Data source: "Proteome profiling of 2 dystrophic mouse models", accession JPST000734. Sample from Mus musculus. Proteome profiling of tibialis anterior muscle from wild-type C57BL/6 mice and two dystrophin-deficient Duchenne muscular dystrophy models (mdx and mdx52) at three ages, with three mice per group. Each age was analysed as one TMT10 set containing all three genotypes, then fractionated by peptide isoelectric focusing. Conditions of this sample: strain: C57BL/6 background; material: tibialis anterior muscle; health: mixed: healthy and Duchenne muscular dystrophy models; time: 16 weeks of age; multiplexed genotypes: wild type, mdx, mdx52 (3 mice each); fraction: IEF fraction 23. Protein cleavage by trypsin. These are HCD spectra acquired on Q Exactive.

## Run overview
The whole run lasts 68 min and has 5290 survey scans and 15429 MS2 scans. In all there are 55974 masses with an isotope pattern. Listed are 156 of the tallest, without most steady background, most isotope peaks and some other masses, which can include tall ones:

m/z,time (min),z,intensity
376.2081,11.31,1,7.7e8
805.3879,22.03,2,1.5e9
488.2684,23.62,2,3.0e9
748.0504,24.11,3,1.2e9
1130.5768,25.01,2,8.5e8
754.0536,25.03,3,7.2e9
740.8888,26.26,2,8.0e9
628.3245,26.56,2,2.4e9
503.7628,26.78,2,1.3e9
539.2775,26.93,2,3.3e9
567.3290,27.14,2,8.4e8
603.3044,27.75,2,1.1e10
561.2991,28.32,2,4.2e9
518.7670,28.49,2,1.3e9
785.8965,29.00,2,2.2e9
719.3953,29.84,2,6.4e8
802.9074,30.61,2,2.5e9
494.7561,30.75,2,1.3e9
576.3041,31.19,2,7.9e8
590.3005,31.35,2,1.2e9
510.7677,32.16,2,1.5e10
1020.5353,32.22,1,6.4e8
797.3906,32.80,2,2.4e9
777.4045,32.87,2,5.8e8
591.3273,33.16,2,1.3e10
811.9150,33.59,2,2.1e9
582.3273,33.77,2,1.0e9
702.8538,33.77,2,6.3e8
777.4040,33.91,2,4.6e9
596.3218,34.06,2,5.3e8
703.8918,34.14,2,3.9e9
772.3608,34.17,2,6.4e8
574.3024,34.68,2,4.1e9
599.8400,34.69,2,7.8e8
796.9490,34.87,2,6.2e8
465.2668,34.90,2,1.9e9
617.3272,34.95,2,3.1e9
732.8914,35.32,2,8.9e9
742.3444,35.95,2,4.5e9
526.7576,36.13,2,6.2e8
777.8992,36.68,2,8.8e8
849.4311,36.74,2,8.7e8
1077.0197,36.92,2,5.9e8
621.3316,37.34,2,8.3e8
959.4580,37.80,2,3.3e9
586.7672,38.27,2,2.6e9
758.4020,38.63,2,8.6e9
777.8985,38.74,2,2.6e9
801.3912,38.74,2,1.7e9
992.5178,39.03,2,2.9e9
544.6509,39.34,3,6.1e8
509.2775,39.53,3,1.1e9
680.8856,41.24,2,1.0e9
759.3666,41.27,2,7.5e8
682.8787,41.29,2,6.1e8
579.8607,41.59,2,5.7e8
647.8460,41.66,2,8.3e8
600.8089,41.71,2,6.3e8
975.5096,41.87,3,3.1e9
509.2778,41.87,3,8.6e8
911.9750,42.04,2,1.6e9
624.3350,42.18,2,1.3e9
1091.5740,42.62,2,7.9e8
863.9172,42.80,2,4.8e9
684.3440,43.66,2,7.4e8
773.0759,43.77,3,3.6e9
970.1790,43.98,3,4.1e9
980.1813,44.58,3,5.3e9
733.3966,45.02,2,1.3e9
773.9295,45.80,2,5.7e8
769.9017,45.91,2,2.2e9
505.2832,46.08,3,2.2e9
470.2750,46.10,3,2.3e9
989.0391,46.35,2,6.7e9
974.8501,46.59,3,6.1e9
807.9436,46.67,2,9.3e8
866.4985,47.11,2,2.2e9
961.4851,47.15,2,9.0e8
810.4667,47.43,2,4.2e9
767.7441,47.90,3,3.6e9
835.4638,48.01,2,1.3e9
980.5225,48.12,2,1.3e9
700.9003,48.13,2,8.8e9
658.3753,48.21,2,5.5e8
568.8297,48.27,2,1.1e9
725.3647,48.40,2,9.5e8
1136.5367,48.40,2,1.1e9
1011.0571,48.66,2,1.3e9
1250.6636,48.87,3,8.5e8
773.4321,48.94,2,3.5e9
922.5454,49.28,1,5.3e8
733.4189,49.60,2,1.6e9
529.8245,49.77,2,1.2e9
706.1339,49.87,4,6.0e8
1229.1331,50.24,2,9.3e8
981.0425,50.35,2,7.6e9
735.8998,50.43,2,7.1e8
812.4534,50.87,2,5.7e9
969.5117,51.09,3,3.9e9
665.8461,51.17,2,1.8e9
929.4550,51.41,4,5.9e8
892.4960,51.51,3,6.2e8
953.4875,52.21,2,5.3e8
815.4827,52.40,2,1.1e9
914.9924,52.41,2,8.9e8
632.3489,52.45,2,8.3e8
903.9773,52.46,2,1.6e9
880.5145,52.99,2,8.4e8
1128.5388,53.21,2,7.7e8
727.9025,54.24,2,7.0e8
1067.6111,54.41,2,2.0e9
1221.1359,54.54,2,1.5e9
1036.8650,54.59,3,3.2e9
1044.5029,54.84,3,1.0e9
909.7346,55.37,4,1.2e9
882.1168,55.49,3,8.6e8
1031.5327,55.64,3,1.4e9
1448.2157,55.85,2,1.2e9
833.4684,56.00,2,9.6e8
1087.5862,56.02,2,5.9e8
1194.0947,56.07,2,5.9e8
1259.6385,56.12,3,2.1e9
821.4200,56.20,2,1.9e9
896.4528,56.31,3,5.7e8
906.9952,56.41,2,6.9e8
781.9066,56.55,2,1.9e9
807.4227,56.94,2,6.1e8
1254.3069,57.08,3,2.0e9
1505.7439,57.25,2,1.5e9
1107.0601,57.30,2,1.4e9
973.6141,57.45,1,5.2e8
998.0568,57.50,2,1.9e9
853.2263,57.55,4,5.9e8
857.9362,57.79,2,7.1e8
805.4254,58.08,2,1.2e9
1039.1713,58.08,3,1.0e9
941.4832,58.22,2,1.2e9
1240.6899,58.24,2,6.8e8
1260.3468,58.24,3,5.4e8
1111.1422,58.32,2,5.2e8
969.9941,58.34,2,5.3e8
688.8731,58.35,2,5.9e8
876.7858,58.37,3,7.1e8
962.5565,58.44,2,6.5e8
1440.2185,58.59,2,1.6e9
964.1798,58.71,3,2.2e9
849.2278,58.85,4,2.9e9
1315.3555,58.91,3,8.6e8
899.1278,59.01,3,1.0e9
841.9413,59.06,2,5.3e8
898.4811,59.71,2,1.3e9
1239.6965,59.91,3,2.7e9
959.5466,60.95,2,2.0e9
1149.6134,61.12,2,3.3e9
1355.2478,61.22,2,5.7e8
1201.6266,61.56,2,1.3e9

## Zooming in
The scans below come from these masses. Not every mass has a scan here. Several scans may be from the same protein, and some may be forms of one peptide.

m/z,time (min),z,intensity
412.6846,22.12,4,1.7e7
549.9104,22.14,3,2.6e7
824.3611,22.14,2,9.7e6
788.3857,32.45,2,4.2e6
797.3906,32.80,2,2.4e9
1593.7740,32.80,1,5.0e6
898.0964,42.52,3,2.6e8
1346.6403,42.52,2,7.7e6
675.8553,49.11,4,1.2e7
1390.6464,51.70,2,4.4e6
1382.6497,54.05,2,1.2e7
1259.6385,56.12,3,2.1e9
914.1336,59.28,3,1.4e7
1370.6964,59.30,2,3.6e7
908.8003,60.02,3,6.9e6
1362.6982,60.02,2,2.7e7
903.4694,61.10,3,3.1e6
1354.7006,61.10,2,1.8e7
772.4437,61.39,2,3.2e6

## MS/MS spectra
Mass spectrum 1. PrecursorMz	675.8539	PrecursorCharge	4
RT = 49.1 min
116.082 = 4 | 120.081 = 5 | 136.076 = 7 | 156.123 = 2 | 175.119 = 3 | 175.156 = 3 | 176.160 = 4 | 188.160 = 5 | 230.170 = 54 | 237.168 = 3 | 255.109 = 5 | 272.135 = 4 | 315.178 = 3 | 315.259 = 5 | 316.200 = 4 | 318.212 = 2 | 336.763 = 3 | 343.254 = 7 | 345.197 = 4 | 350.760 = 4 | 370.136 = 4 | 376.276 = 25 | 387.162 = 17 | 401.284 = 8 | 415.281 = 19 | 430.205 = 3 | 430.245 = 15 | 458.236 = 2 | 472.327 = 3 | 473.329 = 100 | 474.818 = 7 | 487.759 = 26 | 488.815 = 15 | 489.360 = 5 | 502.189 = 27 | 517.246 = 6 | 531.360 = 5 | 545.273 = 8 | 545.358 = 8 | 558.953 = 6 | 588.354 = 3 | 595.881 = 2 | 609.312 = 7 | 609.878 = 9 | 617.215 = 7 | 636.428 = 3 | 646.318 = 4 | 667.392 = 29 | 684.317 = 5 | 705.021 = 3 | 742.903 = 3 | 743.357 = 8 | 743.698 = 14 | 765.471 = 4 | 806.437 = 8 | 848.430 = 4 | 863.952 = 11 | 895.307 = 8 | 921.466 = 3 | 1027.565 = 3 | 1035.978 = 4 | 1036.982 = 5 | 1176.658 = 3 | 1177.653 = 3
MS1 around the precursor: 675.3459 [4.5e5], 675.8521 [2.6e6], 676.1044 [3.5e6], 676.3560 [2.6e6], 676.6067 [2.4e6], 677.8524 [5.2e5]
Candidates, best first:
* [TMT6plex]-LK[TMT6plex]EFLEDYDDDRDDPK[TMT6plex] 0.99
From: RNA-binding protein 25 (Rbm25, B2RY56)
Assignments: 473.329 -> y2+; 230.170 -> tag ion; 667.392 -> b7++; 502.189 -> int DDDR; 487.759 -> y6++; 376.276 -> y1+; 415.281 -> b3++; 387.162 -> int DDR; 430.245 -> y5++; 488.815 -> b4++; 743.698 -> b14+++ M+1; 863.952 -> b10++; 609.878 -> b6++; 743.357 -> b14+++; 806.437 -> b9++; 545.358 -> b5++; 545.273 -> y7++; 136.076 -> Imm-Y; 343.254 -> b1+; 684.317 -> y9++; 120.081 -> Imm-F; 315.259 -> a1+; 272.135 -> int DR; 350.760 -> b2++; 921.466 -> b11++; 705.021 -> b13+++; 237.168 -> y2++; 588.354 -> y3+

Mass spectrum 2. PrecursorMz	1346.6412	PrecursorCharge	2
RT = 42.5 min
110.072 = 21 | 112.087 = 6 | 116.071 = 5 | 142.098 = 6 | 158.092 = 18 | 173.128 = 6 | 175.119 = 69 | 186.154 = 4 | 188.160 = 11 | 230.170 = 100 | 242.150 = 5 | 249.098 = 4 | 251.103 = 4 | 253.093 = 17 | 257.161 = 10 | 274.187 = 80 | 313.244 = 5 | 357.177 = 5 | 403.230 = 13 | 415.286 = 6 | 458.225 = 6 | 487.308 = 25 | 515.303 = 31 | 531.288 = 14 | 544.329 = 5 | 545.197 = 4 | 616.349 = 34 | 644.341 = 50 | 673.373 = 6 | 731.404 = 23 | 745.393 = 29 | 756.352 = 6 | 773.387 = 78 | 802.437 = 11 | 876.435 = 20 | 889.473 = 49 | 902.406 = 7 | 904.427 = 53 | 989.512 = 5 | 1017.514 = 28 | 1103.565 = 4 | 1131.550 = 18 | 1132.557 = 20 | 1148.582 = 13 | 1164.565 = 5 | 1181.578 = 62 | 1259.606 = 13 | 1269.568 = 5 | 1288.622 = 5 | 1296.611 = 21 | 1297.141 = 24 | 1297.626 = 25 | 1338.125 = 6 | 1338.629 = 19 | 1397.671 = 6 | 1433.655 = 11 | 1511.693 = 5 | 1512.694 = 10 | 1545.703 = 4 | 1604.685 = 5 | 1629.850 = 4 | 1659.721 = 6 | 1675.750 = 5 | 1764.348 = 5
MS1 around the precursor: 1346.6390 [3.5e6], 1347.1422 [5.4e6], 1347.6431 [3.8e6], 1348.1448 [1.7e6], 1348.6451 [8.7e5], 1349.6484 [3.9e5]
Candidates, best first:
* [TMT6plex]-GK[Succinyl]EEMLNQHDYESASLQEVR 0.90
From: Alpha-actinin-3 (Actn3, O88990)
Assignments: 230.170 -> tag ion; 274.187 -> y2+; 773.387 -> b4+; 175.119 -> y1+; 1181.578 -> y10+; 904.427 -> b5+; 644.341 -> b3+; 889.473 -> y8+; 616.349 -> a3+; 515.303 -> b2+; 745.393 -> a4+; 1017.514 -> b6+; 487.308 -> a2+; 731.404 -> y6+; 110.072 -> Imm-H; 1296.611 -> y11+; 876.435 -> a5+; 1132.557 -> b7+ M+1; 1338.629 -> precursor-NH3++ M+1; 1131.550 -> b7+; 158.092 -> y1-NH3+; 253.093 -> int HD; 531.288 -> y4+; 1259.606 -> b8+; 403.230 -> y3+; 1433.655 -> y12+; 802.437 -> y7+; 257.161 -> y2-NH3+; 902.406 -> b12++; 1338.125 -> precursor-NH3++; 112.087 -> Imm-R-NH3; 756.352 -> b10++; 458.225 -> int SLQE; 1164.565 -> y10-NH3+; 1675.750 -> y14+; 989.512 -> a6+; 357.177 -> int QEV; 1511.693 -> b10+; 242.150 -> int LQ; 545.197 -> int HDYE; 1103.565 -> a7+

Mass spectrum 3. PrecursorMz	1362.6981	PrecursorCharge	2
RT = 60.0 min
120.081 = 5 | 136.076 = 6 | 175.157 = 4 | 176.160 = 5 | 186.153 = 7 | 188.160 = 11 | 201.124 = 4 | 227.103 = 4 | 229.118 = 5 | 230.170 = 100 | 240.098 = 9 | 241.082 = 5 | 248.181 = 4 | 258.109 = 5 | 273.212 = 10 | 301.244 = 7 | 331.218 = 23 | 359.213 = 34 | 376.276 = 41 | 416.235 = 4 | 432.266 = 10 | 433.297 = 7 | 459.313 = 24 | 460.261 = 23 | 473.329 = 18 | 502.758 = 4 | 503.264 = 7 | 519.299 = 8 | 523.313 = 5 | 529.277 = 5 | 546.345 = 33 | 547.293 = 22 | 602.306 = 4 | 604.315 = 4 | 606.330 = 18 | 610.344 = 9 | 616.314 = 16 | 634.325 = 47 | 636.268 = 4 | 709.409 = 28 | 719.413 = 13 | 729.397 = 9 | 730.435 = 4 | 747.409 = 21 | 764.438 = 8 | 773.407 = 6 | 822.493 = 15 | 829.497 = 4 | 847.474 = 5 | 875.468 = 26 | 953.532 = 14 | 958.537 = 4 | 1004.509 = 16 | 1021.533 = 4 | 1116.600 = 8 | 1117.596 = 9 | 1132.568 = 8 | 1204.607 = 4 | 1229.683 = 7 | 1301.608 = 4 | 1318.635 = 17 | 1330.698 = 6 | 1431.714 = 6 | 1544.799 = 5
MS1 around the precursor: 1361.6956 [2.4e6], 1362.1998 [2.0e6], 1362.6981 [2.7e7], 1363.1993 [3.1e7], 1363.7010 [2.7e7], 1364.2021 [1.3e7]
Candidates, best first:
* [TMT6plex]-ETSSLQEQADILYMLYSM[Oxidation]K[TMT6plex] 0.99
From: Phosphorylase b kinase regulatory subunit alpha, skeletal muscle isoform (Phka1, P18826)
Assignments: 230.170 -> tag ion; 634.325 -> b4+; 376.276 -> y1+; 359.213 -> b1+; 546.345 -> y3-CH4SO+; 709.409 -> y4-CH4SO+; 875.468 -> b6+; 459.313 -> y2-CH4SO+; 331.218 -> a1+; 460.261 -> b2+; 547.293 -> b3+; 747.409 -> b5+; 606.330 -> a4+; 1318.635 -> b10+; 616.314 -> b4-H2O+; 1004.509 -> b7+; 822.493 -> y5-CH4SO+; 953.532 -> y6-CH4SO+; 719.413 -> a5+; 432.266 -> a2+; 729.397 -> b5-H2O+; 240.098 -> int QE-H2O; 1117.596 -> y7-CH4SO+ M+1; 610.344 -> y3+; 519.299 -> a3+; 1116.600 -> y7-CH4SO+; 1132.568 -> b8+; 1229.683 -> y8-CH4SO+; 136.076 -> Imm-Y; 1431.714 -> b11+; 773.407 -> y4+; 1330.698 -> precursor-CH4SO++; 529.277 -> b3-H2O+; 258.109 -> int QE; 229.118 -> int DI; 1544.799 -> b12+; 847.474 -> a6+; 523.313 -> y2+; 201.124 -> int SL; 1301.608 -> b10-NH3+

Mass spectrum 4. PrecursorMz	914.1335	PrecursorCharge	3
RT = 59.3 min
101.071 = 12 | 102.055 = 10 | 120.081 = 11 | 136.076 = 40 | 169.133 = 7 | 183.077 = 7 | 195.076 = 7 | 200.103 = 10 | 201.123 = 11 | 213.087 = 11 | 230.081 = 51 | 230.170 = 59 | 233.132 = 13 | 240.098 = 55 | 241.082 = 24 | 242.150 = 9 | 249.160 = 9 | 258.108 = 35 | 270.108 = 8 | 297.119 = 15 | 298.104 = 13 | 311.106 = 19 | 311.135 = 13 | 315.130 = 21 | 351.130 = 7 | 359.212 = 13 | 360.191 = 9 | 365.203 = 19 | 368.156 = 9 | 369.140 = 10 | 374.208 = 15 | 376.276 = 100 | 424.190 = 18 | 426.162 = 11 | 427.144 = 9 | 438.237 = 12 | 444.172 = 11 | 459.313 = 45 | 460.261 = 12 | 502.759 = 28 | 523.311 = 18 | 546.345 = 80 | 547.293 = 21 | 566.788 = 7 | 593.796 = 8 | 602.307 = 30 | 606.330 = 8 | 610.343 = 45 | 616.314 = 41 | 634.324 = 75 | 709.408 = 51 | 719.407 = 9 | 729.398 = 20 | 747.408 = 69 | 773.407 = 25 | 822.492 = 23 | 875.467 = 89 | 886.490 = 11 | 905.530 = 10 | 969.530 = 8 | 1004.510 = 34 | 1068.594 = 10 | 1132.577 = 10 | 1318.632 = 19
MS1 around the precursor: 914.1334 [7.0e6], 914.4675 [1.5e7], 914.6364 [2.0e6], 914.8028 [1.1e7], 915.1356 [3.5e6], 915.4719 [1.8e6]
Against scan 3, the neutral mass is about 16.00 Da heavier. Shared peaks include scan 3's b6+, b7+, b8+, b10+, y1+, y2+, y3+ and y4+.
Candidates, best first:
* [TMT6plex]-ETSSLQEQADILYM[Oxidation]LYSM[Oxidation]K[TMT6plex] 0.99
From: Phosphorylase b kinase regulatory subunit alpha, skeletal muscle isoform (Phka1, P18826)
Assignments: 376.276 -> y1+; 875.467 -> b6+; 546.345 -> y3-CH4SO+; 634.324 -> b4+; 747.408 -> b5+; 230.170 -> tag ion; 240.098 -> int QE-H2O; 709.408 -> y4-CH4SO+; 610.343 -> y3+; 459.313 -> y2-CH4SO+; 616.314 -> b4-H2O+; 136.076 -> Imm-Y; 258.108 -> int QE; 1004.510 -> b7+; 773.407 -> y4+; 822.492 -> y5-CH4SO+; 315.130 -> int QAD; 547.293 -> b3+; 729.398 -> b5-H2O+; 311.106 -> int YM[Oxidation]; 1318.632 -> b10+; 523.311 -> y2+; 424.190 -> int LYM[Oxidation]; 359.212 -> b1+; 101.071 -> Imm-Q; 460.261 -> b2+; 444.172 -> int EQAD; 201.123 -> int SL; 886.490 -> y5+; 200.103 -> int QA; 102.055 -> Imm-E; 1132.577 -> b8+; 242.150 -> int LQ; 969.530 -> y6-CH4SO+; 606.330 -> a4+

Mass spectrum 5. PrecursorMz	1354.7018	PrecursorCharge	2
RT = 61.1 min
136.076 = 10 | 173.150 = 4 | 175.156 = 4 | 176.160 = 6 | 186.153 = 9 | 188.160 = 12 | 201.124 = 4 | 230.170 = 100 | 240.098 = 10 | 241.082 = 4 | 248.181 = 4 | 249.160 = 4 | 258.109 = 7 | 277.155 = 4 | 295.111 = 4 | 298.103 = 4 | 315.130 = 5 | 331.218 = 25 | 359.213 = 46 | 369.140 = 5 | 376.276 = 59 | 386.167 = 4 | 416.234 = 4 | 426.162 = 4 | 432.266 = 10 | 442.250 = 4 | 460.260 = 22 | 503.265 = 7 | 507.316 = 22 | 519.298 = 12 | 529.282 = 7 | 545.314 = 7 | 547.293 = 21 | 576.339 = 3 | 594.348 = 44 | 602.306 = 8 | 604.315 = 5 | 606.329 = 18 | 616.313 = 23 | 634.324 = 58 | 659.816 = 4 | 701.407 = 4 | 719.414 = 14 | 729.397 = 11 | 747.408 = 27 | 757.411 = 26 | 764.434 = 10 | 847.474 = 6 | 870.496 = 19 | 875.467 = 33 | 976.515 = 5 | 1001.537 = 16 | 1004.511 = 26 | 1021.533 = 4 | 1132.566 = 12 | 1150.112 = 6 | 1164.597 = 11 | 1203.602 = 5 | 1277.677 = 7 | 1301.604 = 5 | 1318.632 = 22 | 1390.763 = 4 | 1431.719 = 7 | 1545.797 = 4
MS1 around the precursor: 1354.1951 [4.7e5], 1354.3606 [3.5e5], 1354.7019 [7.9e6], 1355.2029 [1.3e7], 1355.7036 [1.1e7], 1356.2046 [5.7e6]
Against scan 3, this peptide measures about 15.99 Da lighter. Recurring here: scan 3's b4+, b5+, b6+, b7+, b8+, b10+, b11+ and y1+. Shifted by that mass: that scan's y2+ to 507.316, y3+ to 594.348, y4+ to 757.411.
Candidates, best first:
* [TMT6plex]-ETSSLQEQADILYMLYSMK[TMT6plex] 0.99
From: Phosphorylase b kinase regulatory subunit alpha, skeletal muscle isoform (Phka1, P18826)
Assignments: 230.170 -> tag ion; 376.276 -> y1+; 634.324 -> b4+; 359.213 -> b1+; 594.348 -> y3+; 875.467 -> b6+; 747.408 -> b5+; 757.411 -> y4+; 1004.511 -> b7+; 331.218 -> a1+; 616.313 -> b4-H2O+; 460.260 -> b2+; 1318.632 -> b10+; 507.316 -> y2+; 547.293 -> b3+; 870.496 -> y5+; 606.329 -> a4+; 1001.537 -> y6+; 719.414 -> a5+; 519.298 -> a3+; 1132.566 -> b8+; 1164.597 -> y7+; 729.397 -> b5-H2O+; 432.266 -> a2+; 240.098 -> int QE-H2O; 136.076 -> Imm-Y; 529.282 -> b3-H2O+; 258.109 -> int QE; 1277.677 -> y8+; 1431.719 -> b11+; 847.474 -> a6+; 1203.602 -> b9+; 1301.604 -> b10-NH3+; 976.515 -> a7+; 315.130 -> int QAD; 1390.763 -> y9+; 249.160 -> int LY-CO; 442.250 -> b2-H2O+; 386.167 -> int QEQ; 295.111 -> int YM; 201.124 -> int SL; 277.155 -> int LY; 576.339 -> y3-H2O+

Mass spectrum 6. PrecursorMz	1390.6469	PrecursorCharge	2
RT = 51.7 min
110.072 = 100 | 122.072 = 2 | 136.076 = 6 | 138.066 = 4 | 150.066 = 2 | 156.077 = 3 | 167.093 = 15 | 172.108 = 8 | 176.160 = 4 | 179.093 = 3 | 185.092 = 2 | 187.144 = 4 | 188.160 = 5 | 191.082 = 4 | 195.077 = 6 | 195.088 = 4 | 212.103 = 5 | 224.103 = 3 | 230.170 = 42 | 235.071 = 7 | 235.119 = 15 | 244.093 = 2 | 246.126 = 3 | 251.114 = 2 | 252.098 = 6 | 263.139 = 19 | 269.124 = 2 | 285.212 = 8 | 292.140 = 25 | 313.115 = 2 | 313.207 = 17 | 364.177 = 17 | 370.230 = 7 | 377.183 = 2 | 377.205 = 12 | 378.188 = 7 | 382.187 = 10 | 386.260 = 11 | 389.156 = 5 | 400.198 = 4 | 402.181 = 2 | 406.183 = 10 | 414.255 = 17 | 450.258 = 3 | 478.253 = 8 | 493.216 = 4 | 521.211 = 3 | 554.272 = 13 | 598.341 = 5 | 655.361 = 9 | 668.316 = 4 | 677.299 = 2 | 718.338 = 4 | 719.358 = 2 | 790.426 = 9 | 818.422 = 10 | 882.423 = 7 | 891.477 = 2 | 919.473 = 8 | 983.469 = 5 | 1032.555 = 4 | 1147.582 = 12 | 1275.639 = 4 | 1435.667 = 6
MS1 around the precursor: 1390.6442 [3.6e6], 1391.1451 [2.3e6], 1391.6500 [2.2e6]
Candidates, best first:
* [TMT6plex]-M[Oxidation]TPSGYTLDQC[Carbamidomethyl]IQTGVDNPGHPF 0.90
From: Creatine kinase S-type, mitochondrial (Ckmt2, Q6P8J7)
Assignments: 110.072 -> Imm-H; 230.170 -> tag ion; 292.140 -> int PGH; 263.139 -> y2+; 414.255 -> b2-CH4SO+; 554.272 -> y5+; 1147.582 -> b9-CH4SO+; 377.205 -> b1+; 382.187 -> y3-H2O+; 818.422 -> b6-CH4SO+; 406.183 -> int NPGH; 655.361 -> b5-CH4SO+; 919.473 -> b7-CH4SO+; 478.253 -> b2+; 882.423 -> b6+; 136.076 -> Imm-Y; 1435.667 -> b11-CH4SO+; 598.341 -> b4-CH4SO+; 983.469 -> b7+; 668.316 -> y6+; 1032.555 -> b8-CH4SO+; 1275.639 -> b10-CH4SO+; 400.198 -> y3+; 450.258 -> a2+; 402.181 -> int QC[Carbamidomethyl]I; 269.124 -> int NPG; 719.358 -> b5+

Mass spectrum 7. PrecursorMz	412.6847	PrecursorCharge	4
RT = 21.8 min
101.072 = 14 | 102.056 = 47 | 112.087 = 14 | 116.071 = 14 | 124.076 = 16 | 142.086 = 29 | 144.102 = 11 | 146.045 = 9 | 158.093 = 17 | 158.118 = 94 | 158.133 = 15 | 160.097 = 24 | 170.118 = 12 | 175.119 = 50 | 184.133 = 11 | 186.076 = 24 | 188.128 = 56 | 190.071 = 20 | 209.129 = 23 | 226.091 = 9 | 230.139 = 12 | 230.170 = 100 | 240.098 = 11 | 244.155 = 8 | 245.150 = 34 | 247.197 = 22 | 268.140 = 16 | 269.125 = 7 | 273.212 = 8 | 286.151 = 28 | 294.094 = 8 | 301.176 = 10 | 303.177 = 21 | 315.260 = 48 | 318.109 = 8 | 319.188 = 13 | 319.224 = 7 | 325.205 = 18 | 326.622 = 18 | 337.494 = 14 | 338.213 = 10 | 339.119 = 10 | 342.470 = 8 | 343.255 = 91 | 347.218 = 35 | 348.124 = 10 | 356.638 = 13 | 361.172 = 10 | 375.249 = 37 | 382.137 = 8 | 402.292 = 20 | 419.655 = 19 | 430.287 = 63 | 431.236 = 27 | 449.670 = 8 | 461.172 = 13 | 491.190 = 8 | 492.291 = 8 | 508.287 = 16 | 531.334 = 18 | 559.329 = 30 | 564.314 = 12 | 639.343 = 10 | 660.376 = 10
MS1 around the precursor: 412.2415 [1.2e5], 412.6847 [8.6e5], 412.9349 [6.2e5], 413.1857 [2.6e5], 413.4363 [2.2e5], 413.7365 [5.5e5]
Candidates, best first:
* [TMT6plex]-LSEM[Oxidation]TEQDQQR with a calcium ion in place of two protons (+37.947 Da) (unlocalised) 0.90
From: Creatine kinase S-type, mitochondrial (Ckmt2, Q6P8J7)
Assignments: 230.170 -> tag ion; 343.255 -> b1+; 430.287 -> b2+; 175.119 -> y1+; 315.260 -> a1+; 102.056 -> Imm-E; 559.329 -> b3+; 286.151 -> y2-NH3+; 431.236 -> y3+; 303.177 -> y2+; 402.292 -> a2+; 531.334 -> a3+; 158.093 -> y1-NH3+; 112.087 -> Imm-R-NH3; 101.072 -> Imm-Q; 356.638 -> y5++; 348.124 -> y5-NH3++

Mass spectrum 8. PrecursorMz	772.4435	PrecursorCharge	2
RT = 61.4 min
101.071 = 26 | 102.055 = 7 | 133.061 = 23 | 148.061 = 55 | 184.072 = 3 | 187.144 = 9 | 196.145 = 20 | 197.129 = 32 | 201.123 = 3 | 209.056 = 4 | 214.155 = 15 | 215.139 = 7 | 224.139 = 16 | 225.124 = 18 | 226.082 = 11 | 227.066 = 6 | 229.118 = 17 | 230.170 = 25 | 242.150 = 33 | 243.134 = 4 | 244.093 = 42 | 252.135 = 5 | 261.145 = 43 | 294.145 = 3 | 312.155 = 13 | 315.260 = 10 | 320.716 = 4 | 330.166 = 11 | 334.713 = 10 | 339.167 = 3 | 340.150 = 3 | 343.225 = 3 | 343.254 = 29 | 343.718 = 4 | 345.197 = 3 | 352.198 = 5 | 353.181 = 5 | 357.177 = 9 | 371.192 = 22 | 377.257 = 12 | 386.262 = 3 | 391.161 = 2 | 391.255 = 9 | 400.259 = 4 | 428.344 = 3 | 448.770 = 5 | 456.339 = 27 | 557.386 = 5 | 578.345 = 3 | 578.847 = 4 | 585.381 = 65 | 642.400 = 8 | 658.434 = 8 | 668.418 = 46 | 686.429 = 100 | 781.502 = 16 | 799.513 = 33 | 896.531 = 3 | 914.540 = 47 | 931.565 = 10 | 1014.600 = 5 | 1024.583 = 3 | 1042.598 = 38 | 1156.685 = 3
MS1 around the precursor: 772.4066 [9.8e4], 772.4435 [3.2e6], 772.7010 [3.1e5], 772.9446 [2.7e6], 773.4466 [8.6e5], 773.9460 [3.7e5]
Candidates, best first:
* [TMT6plex]-LLETIDQLQLE 0.99
From: Alpha-actinin-3 (Actn3, O88990)
Assignments: 686.429 -> b4+; 585.381 -> b3+; 148.061 -> y1+; 914.540 -> b6+; 668.418 -> b4-H2O+; 261.145 -> y2+; 244.093 -> int DQ; 1042.598 -> b7+; 799.513 -> b5+; 242.150 -> int QL; 197.129 -> int TI-H2O; 343.254 -> b1+; 456.339 -> b2+; 101.071 -> Imm-Q; 230.170 -> tag ion; 371.192 -> y3-H2O+; 229.118 -> int ID; 781.502 -> b5-H2O+; 214.155 -> int QL-CO; 312.155 -> int TID-H2O; 330.166 -> int TID; 315.260 -> a1+; 357.177 -> int IDQ; 187.144 -> int TI-CO; 658.434 -> a4+; 102.055 -> Imm-E; 215.139 -> int TI; 557.386 -> a3+; 1014.600 -> a7+; 243.134 -> y2-H2O+; 428.344 -> a2+; 1024.583 -> b7-H2O+; 201.123 -> int ID-CO; 896.531 -> b6-H2O+

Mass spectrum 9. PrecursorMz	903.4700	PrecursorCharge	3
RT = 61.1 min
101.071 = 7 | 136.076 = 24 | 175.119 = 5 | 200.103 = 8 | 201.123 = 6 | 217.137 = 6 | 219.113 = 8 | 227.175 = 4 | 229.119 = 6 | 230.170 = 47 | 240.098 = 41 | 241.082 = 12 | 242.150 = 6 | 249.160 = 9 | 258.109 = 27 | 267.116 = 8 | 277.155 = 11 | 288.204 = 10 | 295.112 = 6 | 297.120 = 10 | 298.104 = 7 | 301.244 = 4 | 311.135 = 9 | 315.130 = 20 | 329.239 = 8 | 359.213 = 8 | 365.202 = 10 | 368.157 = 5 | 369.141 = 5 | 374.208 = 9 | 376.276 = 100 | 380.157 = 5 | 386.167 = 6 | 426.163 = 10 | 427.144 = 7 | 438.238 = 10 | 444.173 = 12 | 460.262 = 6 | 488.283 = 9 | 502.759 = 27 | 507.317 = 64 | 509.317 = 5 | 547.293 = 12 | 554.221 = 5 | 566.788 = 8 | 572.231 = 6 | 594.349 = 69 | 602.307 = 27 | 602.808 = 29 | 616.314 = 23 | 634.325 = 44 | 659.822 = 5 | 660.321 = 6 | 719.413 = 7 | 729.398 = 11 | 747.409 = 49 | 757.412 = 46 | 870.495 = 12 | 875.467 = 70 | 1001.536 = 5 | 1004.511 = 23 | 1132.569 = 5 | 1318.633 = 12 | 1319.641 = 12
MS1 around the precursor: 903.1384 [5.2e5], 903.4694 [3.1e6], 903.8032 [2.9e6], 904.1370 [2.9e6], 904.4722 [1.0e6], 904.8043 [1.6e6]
The same neutral mass as scan 5, in a different charge state and at about the same time. Recurring here: scan 5's b8+, b10+, y1+, y2+, y3+, y4+, y5+ and y6+.
Candidates, best first:
* [TMT6plex]-ETSSLQEQADILYMLYSMK[TMT6plex] 0.99
From: Phosphorylase b kinase regulatory subunit alpha, skeletal muscle isoform (Phka1, P18826)
Assignments: 376.276 -> y1+; 875.467 -> b6+; 594.349 -> y3+; 507.317 -> y2+; 747.409 -> b5+; 230.170 -> tag ion; 757.412 -> y4+; 634.325 -> b4+; 240.098 -> int QE-H2O; 258.109 -> int QE; 136.076 -> Imm-Y; 616.314 -> b4-H2O+; 1004.511 -> b7+; 315.130 -> int QAD; 1319.641 -> b10+ M+1; 444.173 -> int EQAD; 547.293 -> b3+; 1318.633 -> b10+; 870.495 -> y5+; 277.155 -> int LY; 729.398 -> b5-H2O+; 249.160 -> int LY-CO; 267.116 -> int YM-CO; 359.213 -> b1+; 200.103 -> int QA; 101.071 -> Imm-Q; 719.413 -> a5+; 201.123 -> int SL; 295.112 -> int YM; 460.262 -> b2+; 242.150 -> int LQ; 386.167 -> int QEQ; 229.119 -> int DI; 1132.569 -> b8+; 1001.536 -> y6+; 368.157 -> int QEQ-H2O; 227.175 -> int IL

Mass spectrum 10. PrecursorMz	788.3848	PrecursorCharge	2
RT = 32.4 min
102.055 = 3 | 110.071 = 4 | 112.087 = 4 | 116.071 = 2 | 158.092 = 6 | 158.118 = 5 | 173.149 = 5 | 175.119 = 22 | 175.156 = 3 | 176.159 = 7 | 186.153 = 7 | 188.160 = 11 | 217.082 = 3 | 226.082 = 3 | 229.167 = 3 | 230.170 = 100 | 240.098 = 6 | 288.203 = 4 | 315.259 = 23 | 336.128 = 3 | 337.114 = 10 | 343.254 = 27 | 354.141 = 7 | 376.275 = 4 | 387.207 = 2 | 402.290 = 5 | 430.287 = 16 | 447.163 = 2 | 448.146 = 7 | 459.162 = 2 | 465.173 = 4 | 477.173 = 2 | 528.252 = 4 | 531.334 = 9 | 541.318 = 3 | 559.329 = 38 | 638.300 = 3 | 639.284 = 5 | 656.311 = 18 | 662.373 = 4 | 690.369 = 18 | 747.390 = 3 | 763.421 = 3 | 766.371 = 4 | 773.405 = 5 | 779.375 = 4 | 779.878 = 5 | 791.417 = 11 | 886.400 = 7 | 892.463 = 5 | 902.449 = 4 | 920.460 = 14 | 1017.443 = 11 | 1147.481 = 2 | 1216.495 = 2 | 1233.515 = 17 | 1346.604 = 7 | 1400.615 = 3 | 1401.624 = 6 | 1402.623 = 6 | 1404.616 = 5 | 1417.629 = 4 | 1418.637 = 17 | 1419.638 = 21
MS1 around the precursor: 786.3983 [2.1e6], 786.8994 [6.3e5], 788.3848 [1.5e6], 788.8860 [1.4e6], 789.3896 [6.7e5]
Compared with scan 7, the neutral mass is about 71.95 Da lighter. Shared peaks include scan 7's b1+, b2+, b3+ and y1+.
Candidates, best first:
* [TMT6plex]-LSEMTEQD[Dehydrated]QQR 0.85
From: Creatine kinase S-type, mitochondrial (Ckmt2, Q6P8J7)
Assignments: 230.170 -> tag ion; 559.329 -> b3+; 343.254 -> b1+; 315.259 -> a1+; 175.119 -> y1+; 690.369 -> b4+; 656.311 -> y5+; 1233.515 -> y10+; 430.287 -> b2+; 920.460 -> b6+; 791.417 -> b5+; 1017.443 -> y8+; 531.334 -> a3+; 886.400 -> y7+; 354.141 -> int QD[Dehydrated]Q; 158.092 -> y1-NH3+; 892.463 -> a6+; 402.290 -> a2+; 779.878 -> precursor-NH3++; 773.405 -> b5-H2O+; 639.284 -> y5-NH3+; 112.087 -> Imm-R-NH3; 662.373 -> a4+; 779.375 -> precursor-H2O++; 902.449 -> b6-H2O+; 528.252 -> y4+; 226.082 -> int QD[Dehydrated]; 541.318 -> b3-H2O+; 102.055 -> Imm-E; 638.300 -> y5-H2O+; 763.421 -> a5+; 217.082 -> int SE; 1216.495 -> y10-NH3+

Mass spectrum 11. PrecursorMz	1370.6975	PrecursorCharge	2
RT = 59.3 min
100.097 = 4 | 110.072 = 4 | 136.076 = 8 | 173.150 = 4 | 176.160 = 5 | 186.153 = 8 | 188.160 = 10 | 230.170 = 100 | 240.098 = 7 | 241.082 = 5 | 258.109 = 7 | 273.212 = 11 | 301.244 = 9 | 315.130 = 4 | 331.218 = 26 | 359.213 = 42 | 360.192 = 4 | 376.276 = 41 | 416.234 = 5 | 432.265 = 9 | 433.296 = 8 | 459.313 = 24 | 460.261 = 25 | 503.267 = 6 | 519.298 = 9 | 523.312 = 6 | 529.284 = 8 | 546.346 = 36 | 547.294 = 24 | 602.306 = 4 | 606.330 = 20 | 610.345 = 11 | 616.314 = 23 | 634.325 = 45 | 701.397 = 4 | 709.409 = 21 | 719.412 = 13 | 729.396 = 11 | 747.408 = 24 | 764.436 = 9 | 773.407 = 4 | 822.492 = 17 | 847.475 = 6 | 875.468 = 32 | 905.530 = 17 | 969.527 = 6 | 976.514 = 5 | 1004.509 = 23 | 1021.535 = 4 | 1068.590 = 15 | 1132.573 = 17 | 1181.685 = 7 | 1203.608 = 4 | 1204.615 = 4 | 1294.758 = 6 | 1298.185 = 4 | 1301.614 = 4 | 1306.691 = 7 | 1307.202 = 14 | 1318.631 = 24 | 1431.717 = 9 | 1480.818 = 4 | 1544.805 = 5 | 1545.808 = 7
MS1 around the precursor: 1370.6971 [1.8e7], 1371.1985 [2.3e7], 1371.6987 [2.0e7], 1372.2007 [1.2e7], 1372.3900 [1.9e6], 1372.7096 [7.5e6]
The same neutral mass as scan 4, in a different charge state and at about the same time. Recurring here: that scan's b6+, b7+, b8+, b10+, y1+, y2+, y3+ and y4+.
Candidates, best first:
* [TMT6plex]-ETSSLQEQADILYM[Oxidation]LYSM[Oxidation]K[TMT6plex] 0.99
From: Phosphorylase b kinase regulatory subunit alpha, skeletal muscle isoform (Phka1, P18826)
Assignments: 230.170 -> tag ion; 634.325 -> b4+; 359.213 -> b1+; 376.276 -> y1+; 546.346 -> y3-CH4SO+; 875.468 -> b6+; 331.218 -> a1+; 460.261 -> b2+; 459.313 -> y2-CH4SO+; 1318.631 -> b10+; 747.408 -> b5+; 547.294 -> b3+; 616.314 -> b4-H2O+; 1004.509 -> b7+; 709.409 -> y4-CH4SO+; 606.330 -> a4+; 1132.573 -> b8+; 822.492 -> y5-CH4SO+; 719.412 -> a5+; 610.345 -> y3+; 729.396 -> b5-H2O+; 1431.717 -> b11+; 432.265 -> a2+; 519.298 -> a3+; 529.284 -> b3-H2O+; 136.076 -> Imm-Y; 240.098 -> int QE-H2O; 1545.808 -> b12+ M+1; 258.109 -> int QE; 969.527 -> y6-CH4SO+; 523.312 -> y2+; 847.475 -> a6+; 976.514 -> a7+; 1544.805 -> b12+; 773.407 -> y4+; 1204.615 -> b9+ M+1; 315.130 -> int QAD; 1203.608 -> b9+; 1301.614 -> b10-NH3+

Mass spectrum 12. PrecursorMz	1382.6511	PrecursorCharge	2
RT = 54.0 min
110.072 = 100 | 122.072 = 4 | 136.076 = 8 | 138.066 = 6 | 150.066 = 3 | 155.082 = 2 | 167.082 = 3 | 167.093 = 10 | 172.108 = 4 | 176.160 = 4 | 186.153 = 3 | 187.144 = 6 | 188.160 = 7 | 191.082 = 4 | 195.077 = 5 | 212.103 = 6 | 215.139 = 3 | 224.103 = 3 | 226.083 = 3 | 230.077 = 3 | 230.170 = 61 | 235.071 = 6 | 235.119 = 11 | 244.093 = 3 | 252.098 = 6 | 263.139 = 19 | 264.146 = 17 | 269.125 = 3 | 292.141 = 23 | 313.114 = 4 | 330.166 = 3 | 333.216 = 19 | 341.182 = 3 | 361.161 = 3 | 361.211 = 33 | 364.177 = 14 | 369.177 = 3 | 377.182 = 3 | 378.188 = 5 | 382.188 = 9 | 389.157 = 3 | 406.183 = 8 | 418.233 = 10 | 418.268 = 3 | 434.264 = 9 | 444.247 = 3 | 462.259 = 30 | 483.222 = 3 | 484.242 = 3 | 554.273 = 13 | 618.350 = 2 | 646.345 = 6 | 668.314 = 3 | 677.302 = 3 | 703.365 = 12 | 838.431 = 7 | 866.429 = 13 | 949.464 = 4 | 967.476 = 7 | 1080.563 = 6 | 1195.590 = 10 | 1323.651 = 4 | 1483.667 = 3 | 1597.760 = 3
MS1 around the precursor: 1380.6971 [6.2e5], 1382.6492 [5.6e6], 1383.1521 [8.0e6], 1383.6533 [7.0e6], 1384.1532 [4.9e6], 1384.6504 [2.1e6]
Compared with scan 6, the neutral mass is about 15.99 Da lighter. The peaks in common include that scan's y2+, y5+ and y6+. Moved by the same mass: scan 6's b1+ to 361.211, b2+ to 462.259, b5+ to 703.365, b6+ to 866.429, b7+ to 967.476.
Candidates, best first:
* [TMT6plex]-MTPSGYTLDQC[Carbamidomethyl]IQTGVDNPGHPF 0.99
From: Creatine kinase S-type, mitochondrial (Ckmt2, Q6P8J7)
Assignments: 110.072 -> Imm-H; 230.170 -> tag ion; 361.211 -> b1+; 462.259 -> b2+; 292.141 -> int PGH; 333.216 -> a1+; 263.139 -> y2+; 866.429 -> b6+; 554.273 -> y5+; 703.365 -> b5+; 235.119 -> int HP; 1195.590 -> b9+; 434.264 -> a2+; 382.188 -> y3-H2O+; 136.076 -> Imm-Y; 406.183 -> int NPGH; 838.431 -> a6+; 967.476 -> b7+; 212.103 -> int NP; 646.345 -> b4+; 187.144 -> int TL-CO; 1080.563 -> b8+; 949.464 -> b7-H2O+; 1323.651 -> b10+; 330.166 -> int TLD; 244.093 -> int DQ; 230.077 -> int DN; 269.125 -> int NPG; 444.247 -> b2-H2O+; 668.314 -> y6+; 215.139 -> int TL; 1483.667 -> b11+; 155.082 -> int PG; 618.350 -> a4+

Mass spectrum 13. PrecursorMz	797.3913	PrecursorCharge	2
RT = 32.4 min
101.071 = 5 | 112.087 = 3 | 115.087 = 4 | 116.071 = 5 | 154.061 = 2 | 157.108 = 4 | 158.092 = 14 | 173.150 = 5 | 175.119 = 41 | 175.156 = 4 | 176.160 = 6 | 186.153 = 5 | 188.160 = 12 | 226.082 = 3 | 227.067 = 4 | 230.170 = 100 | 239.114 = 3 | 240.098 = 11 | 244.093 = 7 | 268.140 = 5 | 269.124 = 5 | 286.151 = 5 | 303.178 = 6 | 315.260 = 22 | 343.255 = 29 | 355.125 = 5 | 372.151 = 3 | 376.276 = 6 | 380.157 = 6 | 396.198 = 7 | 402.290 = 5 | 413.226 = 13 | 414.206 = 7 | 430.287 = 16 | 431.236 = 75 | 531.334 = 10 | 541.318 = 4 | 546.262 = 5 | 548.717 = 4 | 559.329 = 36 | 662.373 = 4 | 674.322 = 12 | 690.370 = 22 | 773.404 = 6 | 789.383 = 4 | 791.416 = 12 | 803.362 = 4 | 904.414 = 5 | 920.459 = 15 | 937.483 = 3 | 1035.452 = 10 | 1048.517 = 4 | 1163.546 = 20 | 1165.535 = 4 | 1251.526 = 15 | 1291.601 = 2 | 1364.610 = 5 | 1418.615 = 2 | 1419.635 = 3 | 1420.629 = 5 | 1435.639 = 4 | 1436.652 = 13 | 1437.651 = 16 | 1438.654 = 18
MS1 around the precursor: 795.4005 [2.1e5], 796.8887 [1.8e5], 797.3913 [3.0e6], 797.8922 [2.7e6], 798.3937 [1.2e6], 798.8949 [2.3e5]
Against scan 10, this peptide measures about 18.01 Da heavier. The peaks in common include scan 10's b1+, b2+, b3+, b4+, b5+, b6+ and y1+. Moved by the same mass: that scan's y4+ to 546.262, y5+ to 674.322, y7+ to 904.414, y8+ to 1035.452, y10+ to 1251.526.
Candidates, best first:
* [TMT6plex]-LSEMTEQDQQR 0.99
From: Creatine kinase S-type, mitochondrial (Ckmt2, Q6P8J7)
Assignments: 230.170 -> tag ion; 431.236 -> y3+; 175.119 -> y1+; 559.329 -> b3+; 343.255 -> b1+; 690.370 -> b4+; 315.260 -> a1+; 1163.546 -> b8+; 430.287 -> b2+; 1251.526 -> y10+; 920.459 -> b6+; 158.092 -> y1-NH3+; 413.226 -> y3-H2O+; 791.416 -> b5+; 674.322 -> y5+; 1035.452 -> y8+; 531.334 -> a3+; 414.206 -> y3-NH3+; 244.093 -> int QD; 303.178 -> y2+; 773.404 -> b5-H2O+; 904.414 -> y7+; 286.151 -> y2-NH3+; 101.071 -> Imm-Q; 402.290 -> a2+; 546.262 -> y4+; 1048.517 -> b7+; 803.362 -> y6+; 662.373 -> a4+; 541.318 -> b3-H2O+; 157.108 -> y1-H2O+; 112.087 -> Imm-R-NH3; 372.151 -> int QDQ; 1291.601 -> b9+

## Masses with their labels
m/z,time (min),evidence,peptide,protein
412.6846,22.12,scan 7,[TMT6plex]-LSEM[Oxidation]TEQDQQR + a calcium ion in place of two protons (+37.947 Da) (site open),Ckmt2
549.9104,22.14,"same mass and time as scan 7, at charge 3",[TMT6plex]-LSEM[Oxidation]TEQDQQR with a calcium ion in place of two protons (+37.947 Da); the site is not settled,Ckmt2
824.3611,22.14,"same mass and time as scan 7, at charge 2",[TMT6plex]-LSEM[Oxidation]TEQDQQR + a calcium ion in place of two protons (+37.947 Da) (site open),Ckmt2
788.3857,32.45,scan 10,[TMT6plex]-LSEMTEQD[Dehydrated]QQR,Ckmt2
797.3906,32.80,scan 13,[TMT6plex]-LSEMTEQDQQR,Ckmt2
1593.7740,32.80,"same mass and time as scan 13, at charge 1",[TMT6plex]-LSEMTEQDQQR,Ckmt2
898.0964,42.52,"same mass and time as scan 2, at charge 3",[TMT6plex]-GK[Succinyl]EEMLNQHDYESASLQEVR,Actn3
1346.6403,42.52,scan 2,[TMT6plex]-GK[Succinyl]EEMLNQHDYESASLQEVR,Actn3
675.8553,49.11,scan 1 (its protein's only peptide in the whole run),[TMT6plex]-LK[TMT6plex]EFLEDYDDDRDDPK[TMT6plex],Rbm25 (rests on one peptide)
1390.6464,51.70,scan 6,[TMT6plex]-M[Oxidation]TPSGYTLDQC[Carbamidomethyl]IQTGVDNPGHPF,Ckmt2
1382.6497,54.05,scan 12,[TMT6plex]-MTPSGYTLDQC[Carbamidomethyl]IQTGVDNPGHPF,Ckmt2
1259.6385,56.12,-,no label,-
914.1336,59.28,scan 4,[TMT6plex]-ETSSLQEQADILYM[Oxidation]LYSM[Oxidation]K[TMT6plex],Phka1
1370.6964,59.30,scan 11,[TMT6plex]-ETSSLQEQADILYM[Oxidation]LYSM[Oxidation]K[TMT6plex],Phka1
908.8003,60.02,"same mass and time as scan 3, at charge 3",[TMT6plex]-ETSSLQEQADILYMLYSM[Oxidation]K[TMT6plex],Phka1
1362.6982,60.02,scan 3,[TMT6plex]-ETSSLQEQADILYMLYSM[Oxidation]K[TMT6plex],Phka1
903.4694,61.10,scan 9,[TMT6plex]-ETSSLQEQADILYMLYSMK[TMT6plex],Phka1
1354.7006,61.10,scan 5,[TMT6plex]-ETSSLQEQADILYMLYSMK[TMT6plex],Phka1
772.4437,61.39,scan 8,[TMT6plex]-LLETIDQLQLE,Actn3

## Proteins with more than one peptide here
- Scans 2 and 8: 2 peptides of Alpha-actinin-3 (Actn3, O88990). These scans cover residues 425-444 and 516-526 of its 900 residues.
- Scans 6, 7, 10, 12 and 13: 2 peptides of Creatine kinase S-type, mitochondrial (Ckmt2, Q6P8J7). These scans cover residues 80-102 and 210-220 of its 419 residues.